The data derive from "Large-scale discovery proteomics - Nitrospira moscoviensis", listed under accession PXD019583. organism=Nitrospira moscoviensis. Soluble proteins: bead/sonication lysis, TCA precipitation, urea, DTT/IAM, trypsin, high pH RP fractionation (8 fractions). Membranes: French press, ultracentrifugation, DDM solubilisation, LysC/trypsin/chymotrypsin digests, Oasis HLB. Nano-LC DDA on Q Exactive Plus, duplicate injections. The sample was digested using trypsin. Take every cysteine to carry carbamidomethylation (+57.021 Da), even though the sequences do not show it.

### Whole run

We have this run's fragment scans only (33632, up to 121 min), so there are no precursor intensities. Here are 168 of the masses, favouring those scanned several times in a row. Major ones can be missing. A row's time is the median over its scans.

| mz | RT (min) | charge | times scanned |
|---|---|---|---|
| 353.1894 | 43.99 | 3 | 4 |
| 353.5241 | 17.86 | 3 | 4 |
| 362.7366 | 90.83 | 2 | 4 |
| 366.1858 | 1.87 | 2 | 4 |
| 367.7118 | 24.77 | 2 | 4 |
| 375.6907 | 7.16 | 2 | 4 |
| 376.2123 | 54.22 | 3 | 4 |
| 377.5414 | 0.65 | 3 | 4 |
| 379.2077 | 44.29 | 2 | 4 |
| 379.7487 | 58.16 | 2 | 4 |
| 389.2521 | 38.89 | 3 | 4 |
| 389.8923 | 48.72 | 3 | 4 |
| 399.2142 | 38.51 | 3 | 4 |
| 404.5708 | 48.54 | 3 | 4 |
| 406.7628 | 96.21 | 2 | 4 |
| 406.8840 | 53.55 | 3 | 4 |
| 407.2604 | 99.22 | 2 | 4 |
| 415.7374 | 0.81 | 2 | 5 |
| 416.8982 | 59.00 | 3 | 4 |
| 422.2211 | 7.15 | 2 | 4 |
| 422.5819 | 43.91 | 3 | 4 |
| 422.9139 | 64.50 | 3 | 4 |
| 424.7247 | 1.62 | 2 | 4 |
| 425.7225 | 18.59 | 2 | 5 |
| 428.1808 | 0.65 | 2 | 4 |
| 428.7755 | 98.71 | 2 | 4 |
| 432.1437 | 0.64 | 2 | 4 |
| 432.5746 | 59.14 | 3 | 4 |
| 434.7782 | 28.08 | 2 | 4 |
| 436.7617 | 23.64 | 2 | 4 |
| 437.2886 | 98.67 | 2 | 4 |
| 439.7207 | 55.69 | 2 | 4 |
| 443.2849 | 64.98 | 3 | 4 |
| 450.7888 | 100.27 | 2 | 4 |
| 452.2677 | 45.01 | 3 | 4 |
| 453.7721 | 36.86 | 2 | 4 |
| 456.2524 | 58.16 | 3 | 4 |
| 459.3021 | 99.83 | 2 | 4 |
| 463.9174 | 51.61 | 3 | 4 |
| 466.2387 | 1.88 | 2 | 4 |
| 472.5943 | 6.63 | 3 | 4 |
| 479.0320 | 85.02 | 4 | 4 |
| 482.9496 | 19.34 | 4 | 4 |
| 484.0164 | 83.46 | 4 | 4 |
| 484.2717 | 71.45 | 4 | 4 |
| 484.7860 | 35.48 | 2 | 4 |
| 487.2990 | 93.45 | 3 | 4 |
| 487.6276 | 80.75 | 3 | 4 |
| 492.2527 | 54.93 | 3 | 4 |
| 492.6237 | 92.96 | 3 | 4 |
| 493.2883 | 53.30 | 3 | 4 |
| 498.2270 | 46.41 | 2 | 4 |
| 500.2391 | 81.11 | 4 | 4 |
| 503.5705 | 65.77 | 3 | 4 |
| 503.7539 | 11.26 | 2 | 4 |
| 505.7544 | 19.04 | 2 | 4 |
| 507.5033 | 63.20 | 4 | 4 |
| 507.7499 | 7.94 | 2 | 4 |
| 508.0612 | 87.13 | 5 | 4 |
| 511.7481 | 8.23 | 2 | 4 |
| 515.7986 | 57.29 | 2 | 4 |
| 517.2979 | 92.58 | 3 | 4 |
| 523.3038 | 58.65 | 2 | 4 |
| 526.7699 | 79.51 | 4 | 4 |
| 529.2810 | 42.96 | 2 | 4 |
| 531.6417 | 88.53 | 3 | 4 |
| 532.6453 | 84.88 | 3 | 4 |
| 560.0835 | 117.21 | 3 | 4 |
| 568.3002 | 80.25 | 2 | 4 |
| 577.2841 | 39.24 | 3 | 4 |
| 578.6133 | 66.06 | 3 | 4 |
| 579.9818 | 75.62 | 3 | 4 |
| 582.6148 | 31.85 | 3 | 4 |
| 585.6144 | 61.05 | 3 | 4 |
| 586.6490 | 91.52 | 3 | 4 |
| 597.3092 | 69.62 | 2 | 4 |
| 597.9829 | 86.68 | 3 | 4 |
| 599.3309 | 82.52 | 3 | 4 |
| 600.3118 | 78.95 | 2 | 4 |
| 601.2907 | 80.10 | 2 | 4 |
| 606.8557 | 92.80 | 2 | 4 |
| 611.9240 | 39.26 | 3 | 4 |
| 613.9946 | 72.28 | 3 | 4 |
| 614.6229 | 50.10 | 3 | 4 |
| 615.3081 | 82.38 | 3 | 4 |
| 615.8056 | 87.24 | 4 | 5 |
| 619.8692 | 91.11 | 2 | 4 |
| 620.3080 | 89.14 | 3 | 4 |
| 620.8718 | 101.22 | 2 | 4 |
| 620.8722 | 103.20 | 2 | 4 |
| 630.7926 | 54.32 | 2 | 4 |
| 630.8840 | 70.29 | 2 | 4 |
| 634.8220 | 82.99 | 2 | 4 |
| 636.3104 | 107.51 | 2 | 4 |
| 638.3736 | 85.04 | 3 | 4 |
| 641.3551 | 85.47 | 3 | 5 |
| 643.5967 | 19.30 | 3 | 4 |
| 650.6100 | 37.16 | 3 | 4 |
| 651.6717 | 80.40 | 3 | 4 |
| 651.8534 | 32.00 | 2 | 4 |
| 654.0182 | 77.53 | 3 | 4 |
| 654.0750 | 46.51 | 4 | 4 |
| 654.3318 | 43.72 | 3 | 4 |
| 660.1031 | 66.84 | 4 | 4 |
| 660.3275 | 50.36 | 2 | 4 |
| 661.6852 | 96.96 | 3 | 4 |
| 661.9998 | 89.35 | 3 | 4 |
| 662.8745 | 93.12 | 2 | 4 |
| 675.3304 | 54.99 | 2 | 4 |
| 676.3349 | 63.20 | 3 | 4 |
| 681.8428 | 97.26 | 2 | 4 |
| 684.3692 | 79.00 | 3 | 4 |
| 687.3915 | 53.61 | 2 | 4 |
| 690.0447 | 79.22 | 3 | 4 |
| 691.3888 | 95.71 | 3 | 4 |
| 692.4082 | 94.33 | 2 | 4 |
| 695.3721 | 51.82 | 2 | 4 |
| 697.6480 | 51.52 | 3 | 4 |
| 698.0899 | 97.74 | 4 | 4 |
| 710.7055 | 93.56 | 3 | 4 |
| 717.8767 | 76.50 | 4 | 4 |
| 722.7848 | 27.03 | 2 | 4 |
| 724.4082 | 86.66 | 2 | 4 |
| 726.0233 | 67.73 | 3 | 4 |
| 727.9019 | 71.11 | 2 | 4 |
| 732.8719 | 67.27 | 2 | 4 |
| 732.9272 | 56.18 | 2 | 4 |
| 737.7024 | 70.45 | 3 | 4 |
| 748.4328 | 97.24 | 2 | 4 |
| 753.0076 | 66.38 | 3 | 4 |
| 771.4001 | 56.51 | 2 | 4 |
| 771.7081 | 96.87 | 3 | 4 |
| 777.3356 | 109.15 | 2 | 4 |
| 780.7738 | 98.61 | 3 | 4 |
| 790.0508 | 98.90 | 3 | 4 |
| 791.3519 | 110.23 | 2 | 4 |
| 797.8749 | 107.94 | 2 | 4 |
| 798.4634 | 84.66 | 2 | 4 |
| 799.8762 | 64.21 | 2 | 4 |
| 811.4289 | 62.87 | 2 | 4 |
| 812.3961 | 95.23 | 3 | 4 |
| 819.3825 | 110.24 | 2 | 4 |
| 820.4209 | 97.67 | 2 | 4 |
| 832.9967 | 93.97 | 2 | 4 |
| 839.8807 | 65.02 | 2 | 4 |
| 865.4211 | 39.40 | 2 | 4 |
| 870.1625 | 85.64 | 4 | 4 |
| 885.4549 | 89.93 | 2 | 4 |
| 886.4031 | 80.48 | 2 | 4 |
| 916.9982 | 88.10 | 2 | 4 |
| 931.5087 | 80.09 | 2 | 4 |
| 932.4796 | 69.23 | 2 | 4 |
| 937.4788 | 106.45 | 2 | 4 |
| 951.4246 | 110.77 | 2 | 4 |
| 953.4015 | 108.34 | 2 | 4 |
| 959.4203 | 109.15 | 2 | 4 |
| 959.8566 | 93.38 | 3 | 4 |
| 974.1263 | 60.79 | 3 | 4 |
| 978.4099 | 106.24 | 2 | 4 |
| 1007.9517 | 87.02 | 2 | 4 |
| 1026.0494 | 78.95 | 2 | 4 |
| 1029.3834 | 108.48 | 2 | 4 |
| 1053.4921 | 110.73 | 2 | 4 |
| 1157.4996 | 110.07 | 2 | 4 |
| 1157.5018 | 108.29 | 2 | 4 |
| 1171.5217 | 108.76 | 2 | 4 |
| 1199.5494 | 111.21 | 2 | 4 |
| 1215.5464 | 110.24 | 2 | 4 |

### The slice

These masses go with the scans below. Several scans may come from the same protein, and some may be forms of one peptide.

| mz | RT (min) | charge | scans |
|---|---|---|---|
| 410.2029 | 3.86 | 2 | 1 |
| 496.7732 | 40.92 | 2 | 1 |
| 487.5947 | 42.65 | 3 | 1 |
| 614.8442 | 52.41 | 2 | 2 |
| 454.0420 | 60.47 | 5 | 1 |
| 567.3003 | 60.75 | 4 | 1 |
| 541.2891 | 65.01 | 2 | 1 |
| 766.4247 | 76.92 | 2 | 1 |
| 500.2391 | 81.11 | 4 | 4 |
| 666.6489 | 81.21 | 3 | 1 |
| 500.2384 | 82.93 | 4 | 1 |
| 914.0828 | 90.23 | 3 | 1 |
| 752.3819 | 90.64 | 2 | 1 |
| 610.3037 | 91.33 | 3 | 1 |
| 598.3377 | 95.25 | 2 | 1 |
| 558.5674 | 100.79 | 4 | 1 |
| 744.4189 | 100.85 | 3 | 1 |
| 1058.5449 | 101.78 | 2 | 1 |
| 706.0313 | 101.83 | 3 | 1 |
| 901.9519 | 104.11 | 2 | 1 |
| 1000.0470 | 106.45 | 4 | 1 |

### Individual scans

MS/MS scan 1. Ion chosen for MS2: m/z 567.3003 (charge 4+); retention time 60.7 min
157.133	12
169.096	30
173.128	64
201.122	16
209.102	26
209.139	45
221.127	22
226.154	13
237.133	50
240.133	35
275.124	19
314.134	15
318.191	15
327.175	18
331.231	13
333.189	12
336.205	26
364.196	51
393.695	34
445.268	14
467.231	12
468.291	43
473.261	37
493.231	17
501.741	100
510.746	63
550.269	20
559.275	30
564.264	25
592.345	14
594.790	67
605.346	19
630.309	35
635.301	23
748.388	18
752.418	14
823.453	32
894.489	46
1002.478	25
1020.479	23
Assignments: 331.231 y3 +ALK; 468.291 y4 +H; 605.346 y5 +H; 752.418 y6 +F; 823.453 y7 +A; 894.489 y8 +A; 237.133 b2 +HV; 336.205 b3 +V; 473.261 b4 +H; 393.695 b7^2 +PTD; 467.231 b8^2 +F; 1020.479 b9 +S; 510.746 b9^2; 559.275 b10^2 +P; 594.790 b11^2 +A; 630.309 b12^2 +A; 318.191 b3-H2O; 327.175 b6-H2O^2; 1002.478 b9-H2O; 501.741 b9-H2O^2; 550.269 b10-H2O^2; 209.139 a2; 445.268 a4; 169.096 internal PA; 209.102 internal HA; 240.133 internal PAA; 275.124 internal HH; 314.134 internal PTD; 493.231 internal AFHH
Sequences that fit:
1) HVVHPTDFSPAALAAFHHALK [0.99]

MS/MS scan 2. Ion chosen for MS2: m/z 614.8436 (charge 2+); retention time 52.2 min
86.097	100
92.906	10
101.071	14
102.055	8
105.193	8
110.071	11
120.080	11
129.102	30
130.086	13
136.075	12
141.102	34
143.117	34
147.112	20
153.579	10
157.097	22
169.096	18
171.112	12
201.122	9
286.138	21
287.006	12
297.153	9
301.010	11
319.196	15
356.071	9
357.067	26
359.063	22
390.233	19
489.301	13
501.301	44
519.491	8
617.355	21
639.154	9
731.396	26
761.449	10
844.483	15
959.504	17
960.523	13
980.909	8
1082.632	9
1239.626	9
Assignments: 147.112 y1 +K; 319.196 y3 +AT; 390.233 y4 +A; 489.301 y5 +V; 617.355 y7 +GA; 731.396 y8 +N; 844.483 y9 +L; 959.504 y10 +D; 157.097 b2 +VG; 130.086 y1-NH3; 129.102 a2; 143.117 internal GL-CO; 171.112 internal GL; 286.138 internal GLD; 86.097 imm. L/I
Sequences that fit:
1) VGLDLNGAVAATK [0.99]

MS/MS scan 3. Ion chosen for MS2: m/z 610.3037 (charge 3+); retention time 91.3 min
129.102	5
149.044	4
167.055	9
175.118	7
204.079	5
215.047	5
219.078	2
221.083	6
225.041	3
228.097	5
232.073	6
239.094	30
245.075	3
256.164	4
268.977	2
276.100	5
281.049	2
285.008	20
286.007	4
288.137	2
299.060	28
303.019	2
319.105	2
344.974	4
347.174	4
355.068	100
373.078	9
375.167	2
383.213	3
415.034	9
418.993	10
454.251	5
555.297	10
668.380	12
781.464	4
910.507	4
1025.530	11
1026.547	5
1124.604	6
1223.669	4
Assignments: 175.118 y1 +R; 383.213 y3 +AH; 454.251 y4 +A; 555.297 y5 +T; 668.380 y6 +L; 781.464 y7 +I; 910.507 y8 +E; 1025.530 y9 +D; 1124.604 y10 +V; 1223.669 y11 +V; 232.073 b2 +AC; 319.105 b3 +S; 204.079 a2; 256.164 internal GVV; 276.100 internal SMG; 288.137 internal MGV; 375.167 internal SMGV
Sequences that fit:
1) ACSMGVVVDEILTAAHR [0.99]

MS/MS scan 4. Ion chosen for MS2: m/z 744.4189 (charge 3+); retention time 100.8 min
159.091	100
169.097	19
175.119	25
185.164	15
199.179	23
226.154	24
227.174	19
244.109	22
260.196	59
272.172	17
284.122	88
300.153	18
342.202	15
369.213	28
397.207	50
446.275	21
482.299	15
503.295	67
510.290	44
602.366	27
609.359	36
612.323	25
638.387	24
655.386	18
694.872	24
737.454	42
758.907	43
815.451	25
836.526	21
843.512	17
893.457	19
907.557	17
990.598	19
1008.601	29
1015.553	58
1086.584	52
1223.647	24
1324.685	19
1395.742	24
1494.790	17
Assignments: 260.196 y2 +LK; 446.275 y3 +W; 503.295 y4 +G; 602.366 y5 +V; 843.512 y7 +QL; 1015.553 y9 +GD; 1086.584 y10 +A; 1223.647 y11 +H; 612.323 y11^2; 1324.685 y12 +T; 1395.742 y13 +A; 1494.790 y14 +V; 226.154 b2 +KP; 638.387 b6; 737.454 b7 +V; 836.526 b8 +V; 907.557 b9 +A; 1008.601 b10 +T; 694.872 b14^2; 758.907 b15^2 +Q; 815.451 b16^2 +L; 990.598 b10-H2O; 169.097 internal PA; 199.179 internal LL-CO; 227.174 internal LL; 244.109 internal GW; 284.122 internal PAD; 300.153 internal ADL; 342.202 internal DLL; 397.207 internal PADL; 510.290 internal PADLL; 609.359 internal PADLLV; 159.091 imm. W
Sequences that fit:
1) KPADLLVVATHAGDQLVGWLK [0.99]

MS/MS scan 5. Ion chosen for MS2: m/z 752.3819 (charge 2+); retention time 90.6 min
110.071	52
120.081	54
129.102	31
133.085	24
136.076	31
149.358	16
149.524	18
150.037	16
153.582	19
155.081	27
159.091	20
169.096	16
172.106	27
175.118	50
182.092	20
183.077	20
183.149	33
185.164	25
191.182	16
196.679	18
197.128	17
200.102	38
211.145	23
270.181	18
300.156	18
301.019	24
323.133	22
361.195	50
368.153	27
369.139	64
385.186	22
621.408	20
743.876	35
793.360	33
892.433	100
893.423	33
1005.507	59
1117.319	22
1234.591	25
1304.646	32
Assignments: 175.118 y1 +R; 361.195 y2 +W; 793.360 y6; 892.433 y7 +V; 1005.507 y8 +I; 1304.646 y11 +ADL; 200.102 b2 +QA; 182.092 b2-H2O; 183.077 b2-NH3; 368.153 b4-H2O; 369.139 b4-NH3; 172.106 a2; 743.876 p-NH3^2; 300.156 internal ADL; 159.091 imm. W
Sequences that fit:
1) QAADLIVMATEWR [0.99]

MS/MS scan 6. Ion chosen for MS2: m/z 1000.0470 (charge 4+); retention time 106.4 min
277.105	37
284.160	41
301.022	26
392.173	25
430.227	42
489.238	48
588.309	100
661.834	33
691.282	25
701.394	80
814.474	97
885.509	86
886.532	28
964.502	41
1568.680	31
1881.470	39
Assignments: 489.238 y4; 588.309 y5 +V; 701.394 y6 +L; 814.474 y7 +L; 885.509 y8 +A; 430.227 b4; 964.502 b10; 284.160 b3-H2O
Sequences that fit:
1) LSTQPSGPPVTSSTLYDLASLTKPLATVTALALLVQEGR with an M+1 precursor [0.60]

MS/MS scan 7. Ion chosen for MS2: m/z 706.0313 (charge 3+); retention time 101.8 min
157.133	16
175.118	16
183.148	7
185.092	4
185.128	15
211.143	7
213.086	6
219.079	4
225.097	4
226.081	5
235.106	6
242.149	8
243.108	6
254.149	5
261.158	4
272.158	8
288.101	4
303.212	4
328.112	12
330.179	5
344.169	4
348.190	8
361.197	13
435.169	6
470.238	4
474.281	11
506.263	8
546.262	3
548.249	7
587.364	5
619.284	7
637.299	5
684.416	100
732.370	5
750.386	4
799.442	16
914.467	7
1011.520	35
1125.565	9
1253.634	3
Assignments: 175.118 y1 +R; 361.197 y2 +W; 474.281 y3 +I; 587.364 y4 +I; 684.416 y5 +P; 799.442 y6 +D; 914.467 y7 +D; 1011.520 y8 +P; 506.263 y8^2; 1125.565 y9 +N; 185.128 b2 +IA; 272.158 b3 +S; 637.299 b6 +MSF; 750.386 b7 +L; 344.169 y2-NH3; 254.149 b3-H2O; 619.284 b6-H2O; 732.370 b7-H2O; 157.133 a2; 183.148 internal PI-CO; 185.092 internal PD-CO; 211.143 internal PI; 213.086 internal PD; 219.079 internal SM; 235.106 internal SF; 242.149 internal LQ; 243.108 internal QN; 261.158 internal FL; 328.112 internal PDD; 330.179 internal SFL-H2O; 348.190 internal SFL
Sequences that fit:
1) IASMSFLLQNPDDPIIWR [0.99]

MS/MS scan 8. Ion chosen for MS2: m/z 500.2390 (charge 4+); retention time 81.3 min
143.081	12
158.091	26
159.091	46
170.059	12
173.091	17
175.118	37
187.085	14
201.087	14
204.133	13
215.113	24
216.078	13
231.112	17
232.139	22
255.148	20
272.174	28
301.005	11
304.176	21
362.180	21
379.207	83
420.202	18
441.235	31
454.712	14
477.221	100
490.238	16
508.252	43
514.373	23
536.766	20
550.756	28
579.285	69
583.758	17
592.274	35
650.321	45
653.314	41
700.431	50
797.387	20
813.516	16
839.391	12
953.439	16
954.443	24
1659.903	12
Assignments: 175.118 y1 +R; 232.139 y2 +G; 379.207 y3 +F; 508.252 y4 +E; 579.285 y5 +A; 650.321 y6 +A; 797.387 y7 +F; 304.176 b2 +FR; 441.235 b3 +H; 653.314 b5 +PD; 839.391 b6 +W; 420.202 b6^2; 953.439 b7 +N; 477.221 b7^2; 550.756 b8^2 +F; 158.091 y1-NH3; 215.113 y2-NH3; 362.180 y3-NH3; 490.238 y4-H2O; 592.274 b9-H2O^2; 143.081 internal AA; 173.091 internal AE-CO; 201.087 internal AE; 159.091 imm. W
Sequences that fit:
1) FRHPDWNFTFAAEFGR [0.99]

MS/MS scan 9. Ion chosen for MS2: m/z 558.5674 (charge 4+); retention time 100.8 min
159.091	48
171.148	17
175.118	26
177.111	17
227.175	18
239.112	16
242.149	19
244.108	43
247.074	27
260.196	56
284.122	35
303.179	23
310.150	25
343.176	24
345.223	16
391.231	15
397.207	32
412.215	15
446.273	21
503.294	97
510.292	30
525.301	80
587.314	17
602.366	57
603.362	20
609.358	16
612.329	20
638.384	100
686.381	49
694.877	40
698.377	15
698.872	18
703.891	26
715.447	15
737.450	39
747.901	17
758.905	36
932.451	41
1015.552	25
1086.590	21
The same neutral mass as scan 4, at another charge and at about the same time. Recurring here: scan 4's b15^2, y2, y3, y4, y5, y9, y10 and y11^2.
Assignments: 260.196 y2 +LK; 446.273 y3 +W; 503.294 y4 +G; 602.366 y5 +V; 715.447 y6 +L; 1015.552 y9 +GDQ; 1086.590 y10 +A; 612.329 y11^2 +H; 698.377 y13^2 +AT; 747.901 y14^2 +V; 412.215 b4; 525.301 b5 +L; 638.384 b6 +L; 737.450 b7 +V; 694.877 b14^2; 758.905 b15^2 +Q; 227.175 internal LL; 239.112 internal TH; 242.149 internal QL; 244.108 internal GW; 284.122 internal PAD; 310.150 internal ATH; 343.176 internal VGW; 397.207 internal PADL; 510.292 internal PADLL; 609.358 internal PADLLV; 159.091 imm. W
Sequences that fit:
1) KPADLLVVATHAGDQLVGWLK [0.99]

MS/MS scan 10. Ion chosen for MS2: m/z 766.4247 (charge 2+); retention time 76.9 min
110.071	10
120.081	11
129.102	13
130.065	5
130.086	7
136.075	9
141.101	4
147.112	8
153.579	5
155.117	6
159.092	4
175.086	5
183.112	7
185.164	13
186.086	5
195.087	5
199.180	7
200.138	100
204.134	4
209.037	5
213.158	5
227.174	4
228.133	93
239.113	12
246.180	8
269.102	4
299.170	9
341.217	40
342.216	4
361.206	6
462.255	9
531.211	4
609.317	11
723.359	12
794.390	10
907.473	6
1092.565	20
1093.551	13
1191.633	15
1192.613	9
Assignments: 147.112 y1 +K; 246.180 y2 +V; 361.206 y3 +D; 462.255 y4 +T; 609.317 y5 +F; 723.359 y6 +N; 1092.565 y11; 1191.633 y12 +V; 228.133 b2 +NI; 341.217 b3 +I; 129.102 y1-H2O; 130.086 y1-NH3; 200.138 a2; 185.164 internal IV-CO; 186.086 internal AN; 199.180 internal II-CO; 213.158 internal IV; 227.174 internal II; 299.170 internal IAN; 120.081 imm. F
Sequences that fit:
1) NIIVGGAIANFTDVK [0.99]

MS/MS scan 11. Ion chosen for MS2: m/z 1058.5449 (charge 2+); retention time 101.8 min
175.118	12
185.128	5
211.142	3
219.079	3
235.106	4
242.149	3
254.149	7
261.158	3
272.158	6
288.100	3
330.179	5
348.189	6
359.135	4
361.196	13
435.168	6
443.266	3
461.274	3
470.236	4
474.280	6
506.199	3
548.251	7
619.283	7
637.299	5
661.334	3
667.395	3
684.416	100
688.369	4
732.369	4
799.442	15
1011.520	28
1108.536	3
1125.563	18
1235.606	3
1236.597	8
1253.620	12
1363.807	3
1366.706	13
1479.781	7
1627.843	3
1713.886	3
The same neutral mass as scan 7, in a different charge state and at about the same time. Recurring here: that scan's b6, y1, y2, y3, y5, y6, y8 and y9.
Assignments: 175.118 y1 +R; 361.196 y2 +W; 474.280 y3 +I; 684.416 y5 +PI; 799.442 y6 +D; 1011.520 y8 +PD; 1125.563 y9 +N; 1253.620 y10 +Q; 1366.706 y11 +L; 1479.781 y12 +L; 1713.886 y14 +SF; 185.128 b2 +IA; 272.158 b3 +S; 637.299 b6 +MSF; 667.395 y5-NH3; 1108.536 y9-NH3; 1235.606 y10-H2O; 1236.597 y10-NH3; 254.149 b3-H2O; 619.283 b6-H2O; 732.369 b7-H2O; 211.142 internal PI; 219.079 internal SM; 235.106 internal SF; 242.149 internal LQ; 261.158 internal FL; 330.179 internal SFL-H2O; 348.189 internal SFL; 461.274 internal SFLL
Sequences that fit:
1) IASMSFLLQNPDDPIIWR [0.99]

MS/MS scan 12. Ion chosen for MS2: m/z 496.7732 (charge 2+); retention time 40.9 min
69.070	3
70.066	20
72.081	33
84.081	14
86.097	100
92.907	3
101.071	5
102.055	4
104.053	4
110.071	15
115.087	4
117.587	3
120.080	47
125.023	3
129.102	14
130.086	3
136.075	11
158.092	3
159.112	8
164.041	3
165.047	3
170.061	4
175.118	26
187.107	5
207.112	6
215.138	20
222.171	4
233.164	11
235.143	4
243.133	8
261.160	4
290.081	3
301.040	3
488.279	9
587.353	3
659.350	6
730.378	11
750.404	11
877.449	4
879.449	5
Assignments: 175.118 y1 +R; 488.279 y4 +LAE; 587.353 y5 +V; 750.404 y6 +Y; 879.449 y7 +E; 243.133 b2 +IE; 158.092 y1-NH3; 215.138 a2; 72.081 imm. V; 86.097 imm. L/I; 102.055 imm. E; 136.075 imm. Y
Sequences that fit:
1) IEYVLAER [0.99]

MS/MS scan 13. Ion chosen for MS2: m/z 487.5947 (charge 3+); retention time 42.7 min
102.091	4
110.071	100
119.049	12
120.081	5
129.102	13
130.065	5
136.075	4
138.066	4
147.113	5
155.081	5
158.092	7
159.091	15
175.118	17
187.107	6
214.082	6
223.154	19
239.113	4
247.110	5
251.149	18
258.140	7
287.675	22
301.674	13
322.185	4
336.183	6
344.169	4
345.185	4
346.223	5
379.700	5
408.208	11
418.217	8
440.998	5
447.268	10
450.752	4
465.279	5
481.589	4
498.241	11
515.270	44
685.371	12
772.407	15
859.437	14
Assignments: 175.118 y1 +R; 418.217 y3 +GW; 515.270 y4 +P; 258.140 y4^2; 685.371 y6 +GL; 772.407 y7 +S; 859.437 y8 +S; 251.149 b2 +HL; 465.279 b4 +LT; 301.674 b5^2 +H; 345.185 b6^2 +S; 158.092 y1-NH3; 344.169 y2-NH3; 498.241 y4-NH3; 346.223 b3-H2O; 447.268 b4-H2O; 336.183 b6-H2O^2; 379.700 b7-H2O^2; 408.208 b8-H2O^2; 223.154 a2; 481.589 p-H2O^3; 155.081 internal PG; 239.113 internal TH; 110.071 imm. H; 159.091 imm. W
Sequences that fit:
1) HLLTHSSGLPGWR [0.99]

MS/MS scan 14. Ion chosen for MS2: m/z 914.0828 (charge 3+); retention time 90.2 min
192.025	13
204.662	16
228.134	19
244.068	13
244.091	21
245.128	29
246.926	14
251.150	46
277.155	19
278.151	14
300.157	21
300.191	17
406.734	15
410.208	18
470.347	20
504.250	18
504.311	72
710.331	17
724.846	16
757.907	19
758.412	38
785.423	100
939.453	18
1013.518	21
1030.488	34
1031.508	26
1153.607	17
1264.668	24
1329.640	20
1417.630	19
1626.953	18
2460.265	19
Assignments: 245.128 y3^2 +QWR; 1030.488 y8; 228.134 b2 +LN; 504.250 b4 +EF
Sequences that fit:
1) LNEFLACANNYDGGVAPTEVDQWR with an M+1 precursor [0.45]

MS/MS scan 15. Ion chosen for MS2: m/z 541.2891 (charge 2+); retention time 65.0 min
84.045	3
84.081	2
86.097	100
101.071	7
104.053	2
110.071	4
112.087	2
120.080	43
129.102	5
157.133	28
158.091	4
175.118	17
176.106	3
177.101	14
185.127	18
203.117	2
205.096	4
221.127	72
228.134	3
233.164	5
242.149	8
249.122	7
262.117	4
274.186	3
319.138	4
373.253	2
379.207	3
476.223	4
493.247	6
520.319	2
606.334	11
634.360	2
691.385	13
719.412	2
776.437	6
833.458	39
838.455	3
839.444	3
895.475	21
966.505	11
Assignments: 175.118 y1 +R; 379.207 y3 +GF; 493.247 y4 +N; 606.334 y5 +I; 719.412 y6 +I; 776.437 y7 +G; 833.458 y8 +G; 249.122 b2 +TF; 158.091 y1-NH3; 476.223 y4-NH3; 221.127 a2; 177.101 internal FG-CO; 205.096 internal FG; 228.134 internal IN; 262.117 internal FGG; 319.138 internal NGF; 86.097 imm. L/I; 112.087 imm. R-NH3; 120.080 imm. F
Sequences that fit:
1) TFGGIINGFR [0.99]
Likely interfering peptide: IAGFGNFVVR (2+, m/z 540.30): 185.127 b2; 242.149 b3; 274.186 y2; 373.253 y3; 520.319 y4; 634.360 y5; 691.385 y6; 838.455 y7; 895.475 y8; 966.505 y9

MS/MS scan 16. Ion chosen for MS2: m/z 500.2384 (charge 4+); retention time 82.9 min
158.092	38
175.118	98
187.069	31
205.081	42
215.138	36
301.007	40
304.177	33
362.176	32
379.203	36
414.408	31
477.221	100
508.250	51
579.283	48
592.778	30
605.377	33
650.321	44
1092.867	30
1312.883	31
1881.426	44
Same precursor as scan 8, but 2 min later. Shared peaks include that scan's b2, b7^2, y1, y3, y4, y5 and y6.
Assignments: 175.118 y1 +R; 379.203 y3 +FG; 508.250 y4 +E; 579.283 y5 +A; 650.321 y6 +A; 304.177 b2 +FR; 477.221 b7^2; 158.092 y1-NH3; 362.176 y3-NH3
Sequences that fit:
1) FRHPDWNFTFAAEFGR [0.90]

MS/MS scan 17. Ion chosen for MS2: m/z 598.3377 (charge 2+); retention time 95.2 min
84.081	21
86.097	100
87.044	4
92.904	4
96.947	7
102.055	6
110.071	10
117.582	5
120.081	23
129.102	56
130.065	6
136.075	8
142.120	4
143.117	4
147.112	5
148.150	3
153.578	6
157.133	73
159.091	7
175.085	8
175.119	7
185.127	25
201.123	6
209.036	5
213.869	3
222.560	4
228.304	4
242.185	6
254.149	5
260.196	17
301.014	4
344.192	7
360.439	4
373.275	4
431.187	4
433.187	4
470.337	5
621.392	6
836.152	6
Assignments: no assignments
Sequences that fit: no confident match

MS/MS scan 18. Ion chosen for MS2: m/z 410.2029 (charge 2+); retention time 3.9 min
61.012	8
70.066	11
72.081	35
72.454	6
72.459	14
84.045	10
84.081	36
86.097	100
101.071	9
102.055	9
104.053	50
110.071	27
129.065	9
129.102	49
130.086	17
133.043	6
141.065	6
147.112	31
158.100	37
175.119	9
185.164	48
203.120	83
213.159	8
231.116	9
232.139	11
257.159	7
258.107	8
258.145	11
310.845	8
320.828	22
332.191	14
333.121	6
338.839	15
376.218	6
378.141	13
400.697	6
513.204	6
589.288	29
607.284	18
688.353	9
Assignments: 147.112 y1 +K; 332.191 y3 +GQ; 589.288 y6 +GAE; 688.353 y7 +V; 231.116 b2 +MV; 129.102 y1-H2O; 130.086 y1-NH3; 257.159 y2-H2O; 258.145 y2-NH3; 203.120 a2; 258.107 internal GAE; 72.081 imm. V; 84.045 imm. E-H2O; 84.081 imm. K-NH3; 101.071 imm. Q; 102.055 imm. E; 104.053 imm. M
Sequences that fit:
1) MVGAEGQK [0.99]

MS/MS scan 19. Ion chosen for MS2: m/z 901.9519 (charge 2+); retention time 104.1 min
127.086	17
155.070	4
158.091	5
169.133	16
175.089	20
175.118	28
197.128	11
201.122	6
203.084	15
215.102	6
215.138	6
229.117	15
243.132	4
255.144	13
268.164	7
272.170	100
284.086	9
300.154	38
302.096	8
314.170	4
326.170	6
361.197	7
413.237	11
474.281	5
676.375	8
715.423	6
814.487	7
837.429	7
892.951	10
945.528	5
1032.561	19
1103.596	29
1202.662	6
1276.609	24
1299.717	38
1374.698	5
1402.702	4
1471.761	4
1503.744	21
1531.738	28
Assignments: 175.118 y1 +R; 361.197 y2 +W; 474.281 y3 +L; 715.423 y5 +QL; 814.487 y6 +V; 945.528 y7 +M; 1032.561 y8 +S; 1103.596 y9 +A; 1202.662 y10 +V; 1299.717 y11 +P; 1471.761 y13 +GD; 203.084 b2 +AM; 158.091 y1-NH3; 175.089 a2; 268.164 internal PVA; 284.086 internal EGD-H2O; 302.096 internal EGD
Sequences that fit:
1) AMEGDPVASMVQLLWR [0.90]

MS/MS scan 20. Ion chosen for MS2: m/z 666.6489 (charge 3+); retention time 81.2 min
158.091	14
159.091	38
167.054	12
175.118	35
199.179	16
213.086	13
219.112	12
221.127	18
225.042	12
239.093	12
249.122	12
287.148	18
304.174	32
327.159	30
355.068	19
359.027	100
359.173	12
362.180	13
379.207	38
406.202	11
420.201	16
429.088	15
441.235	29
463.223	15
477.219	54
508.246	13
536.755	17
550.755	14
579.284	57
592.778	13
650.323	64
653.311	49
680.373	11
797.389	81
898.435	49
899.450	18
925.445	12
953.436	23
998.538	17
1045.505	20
Same neutral mass as scan 16, in a different charge state, but 2 min earlier. The peaks in common include that scan's b2, b7^2, y1, y3, y4, y5 and y6.
Assignments: 175.118 y1 +R; 379.207 y3 +FG; 508.246 y4 +E; 579.284 y5 +A; 650.323 y6 +A; 797.389 y7 +F; 898.435 y8 +T; 1045.505 y9 +F; 304.174 b2 +FR; 441.235 b3 +H; 653.311 b5 +PD; 327.159 b5^2; 420.201 b6^2 +W; 953.436 b7 +N; 477.219 b7^2; 550.755 b8^2 +F; 158.091 y1-NH3; 362.180 y3-NH3; 287.148 b2-NH3; 213.086 internal PD; 219.112 internal FA; 221.127 internal FT-CO; 249.122 internal FT; 159.091 imm. W
Sequences that fit:
1) FRHPDWNFTFAAEFGR [0.99]

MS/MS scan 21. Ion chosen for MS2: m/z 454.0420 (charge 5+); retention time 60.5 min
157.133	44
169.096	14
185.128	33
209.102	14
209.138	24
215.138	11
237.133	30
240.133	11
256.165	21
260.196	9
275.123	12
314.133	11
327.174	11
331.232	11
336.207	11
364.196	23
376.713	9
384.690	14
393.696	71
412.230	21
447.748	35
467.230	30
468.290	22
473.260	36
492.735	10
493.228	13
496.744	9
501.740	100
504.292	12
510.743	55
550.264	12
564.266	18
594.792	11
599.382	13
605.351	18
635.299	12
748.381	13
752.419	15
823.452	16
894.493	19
Same neutral mass as scan 1, in a different charge state and at about the same time. The peaks in common include scan 1's b9^2, b11^2, y3, y4, y5, y6, y7 and y8.
Assignments: 260.196 y2 +LK; 331.232 y3 +A; 468.290 y4 +H; 605.351 y5 +H; 752.419 y6 +F; 376.713 y6^2; 823.452 y7 +A; 412.230 y7^2; 894.493 y8 +A; 447.748 y8^2; 504.292 y9^2 +L; 237.133 b2 +HV; 336.207 b3 +V; 473.260 b4 +H; 393.696 b7^2 +PTD; 467.230 b8^2 +F; 510.743 b9^2 +S; 594.792 b11^2 +PA; 327.174 b6-H2O^2; 384.690 b7-H2O^2; 501.740 b9-H2O^2; 550.264 b10-H2O^2; 209.138 a2; 157.133 internal AL-CO; 169.096 internal PA; 185.128 internal AL; 209.102 internal HA; 240.133 internal PAA; 256.165 internal AAL; 275.123 internal HH; 314.133 internal PTD; 493.228 internal AFHH
Sequences that fit:
1) HVVHPTDFSPAALAAFHHALK [0.99]

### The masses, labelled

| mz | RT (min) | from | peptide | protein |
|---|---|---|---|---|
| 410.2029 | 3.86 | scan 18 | MVGAEGQK | nubp |
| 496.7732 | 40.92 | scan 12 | IEYVLAER | Putative Esterase, beta-lactamase family (A0A0K2G814) |
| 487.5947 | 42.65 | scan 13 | HLLTHSSGLPGWR | Putative Esterase, beta-lactamase family (A0A0K2G814) |
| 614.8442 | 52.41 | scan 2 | VGLDLNGAVAATK | aclB |
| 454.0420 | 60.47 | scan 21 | HVVHPTDFSPAALAAFHHALK | Putative Universal stress protein (A0A0K2GEL7) |
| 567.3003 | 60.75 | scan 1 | HVVHPTDFSPAALAAFHHALK | Putative Universal stress protein (A0A0K2GEL7) |
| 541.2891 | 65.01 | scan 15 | TFGGIINGFR | aclB |
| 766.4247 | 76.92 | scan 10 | NIIVGGAIANFTDVK | aclB |
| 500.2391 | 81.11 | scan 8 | FRHPDWNFTFAAEFGR | aclB |
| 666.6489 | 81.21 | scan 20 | FRHPDWNFTFAAEFGR | aclB |
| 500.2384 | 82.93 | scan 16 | FRHPDWNFTFAAEFGR | aclB |
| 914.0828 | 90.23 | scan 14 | LNEFLACANNYDGGVAPTEVDQWR with an M+1 precursor (only a guess) | Putative Esterase, beta-lactamase family (A0A0K2G814), if the peptide is right |
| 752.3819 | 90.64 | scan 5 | QAADLIVMATEWR | Putative Universal stress protein (A0A0K2GEL7) |
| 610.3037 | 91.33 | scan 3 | ACSMGVVVDEILTAAHR | Putative Universal stress protein (A0A0K2GEL7) |
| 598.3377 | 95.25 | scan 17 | unassigned | - |
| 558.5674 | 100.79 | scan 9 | KPADLLVVATHAGDQLVGWLK | Putative Universal stress protein (A0A0K2GEL7) |
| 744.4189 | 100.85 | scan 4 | KPADLLVVATHAGDQLVGWLK | Putative Universal stress protein (A0A0K2GEL7) |
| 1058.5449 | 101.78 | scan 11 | IASMSFLLQNPDDPIIWR | nubp |
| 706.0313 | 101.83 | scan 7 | IASMSFLLQNPDDPIIWR | nubp |
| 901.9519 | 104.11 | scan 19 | AMEGDPVASMVQLLWR | Putative Universal stress protein (A0A0K2GEL7) |
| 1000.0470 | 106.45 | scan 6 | LSTQPSGPPVTSSTLYDLASLTKPLATVTALALLVQEGR with an M+1 precursor (uncertain) | Putative Esterase, beta-lactamase family (A0A0K2G814), if the peptide is right |

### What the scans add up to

- Scans 1, 3, 4, 5, 9, 19 and 21: 5 peptides of Putative Universal stress protein (NITMOv2_2991, A0A0K2GEL7). These scans cover residues 14-34, 94-130 and 226-255 of its 296 residues.
- Scans 2, 8, 10, 15, 16 and 20: 4 peptides of ATP-citrate lyase, beta subunit (aclB, A0A0K2G827). These scans cover residues 66-78, 216-231, 315-329 and 331-340 of its 398 residues.
- Scans 7, 11 and 18: 2 peptides of Iron-sulfur cluster carrier protein (nubp, A0A0K2GGU8). These scans cover residues 101-108 and 127-144 of its 319 residues.
- Scans 12 and 13: 2 peptides of Putative Esterase, beta-lactamase family (NITMOv2_0634, A0A0K2G814). These scans cover residues 106-118 and 200-207 of its 383 residues. Scans 6 and 14 may belong here too.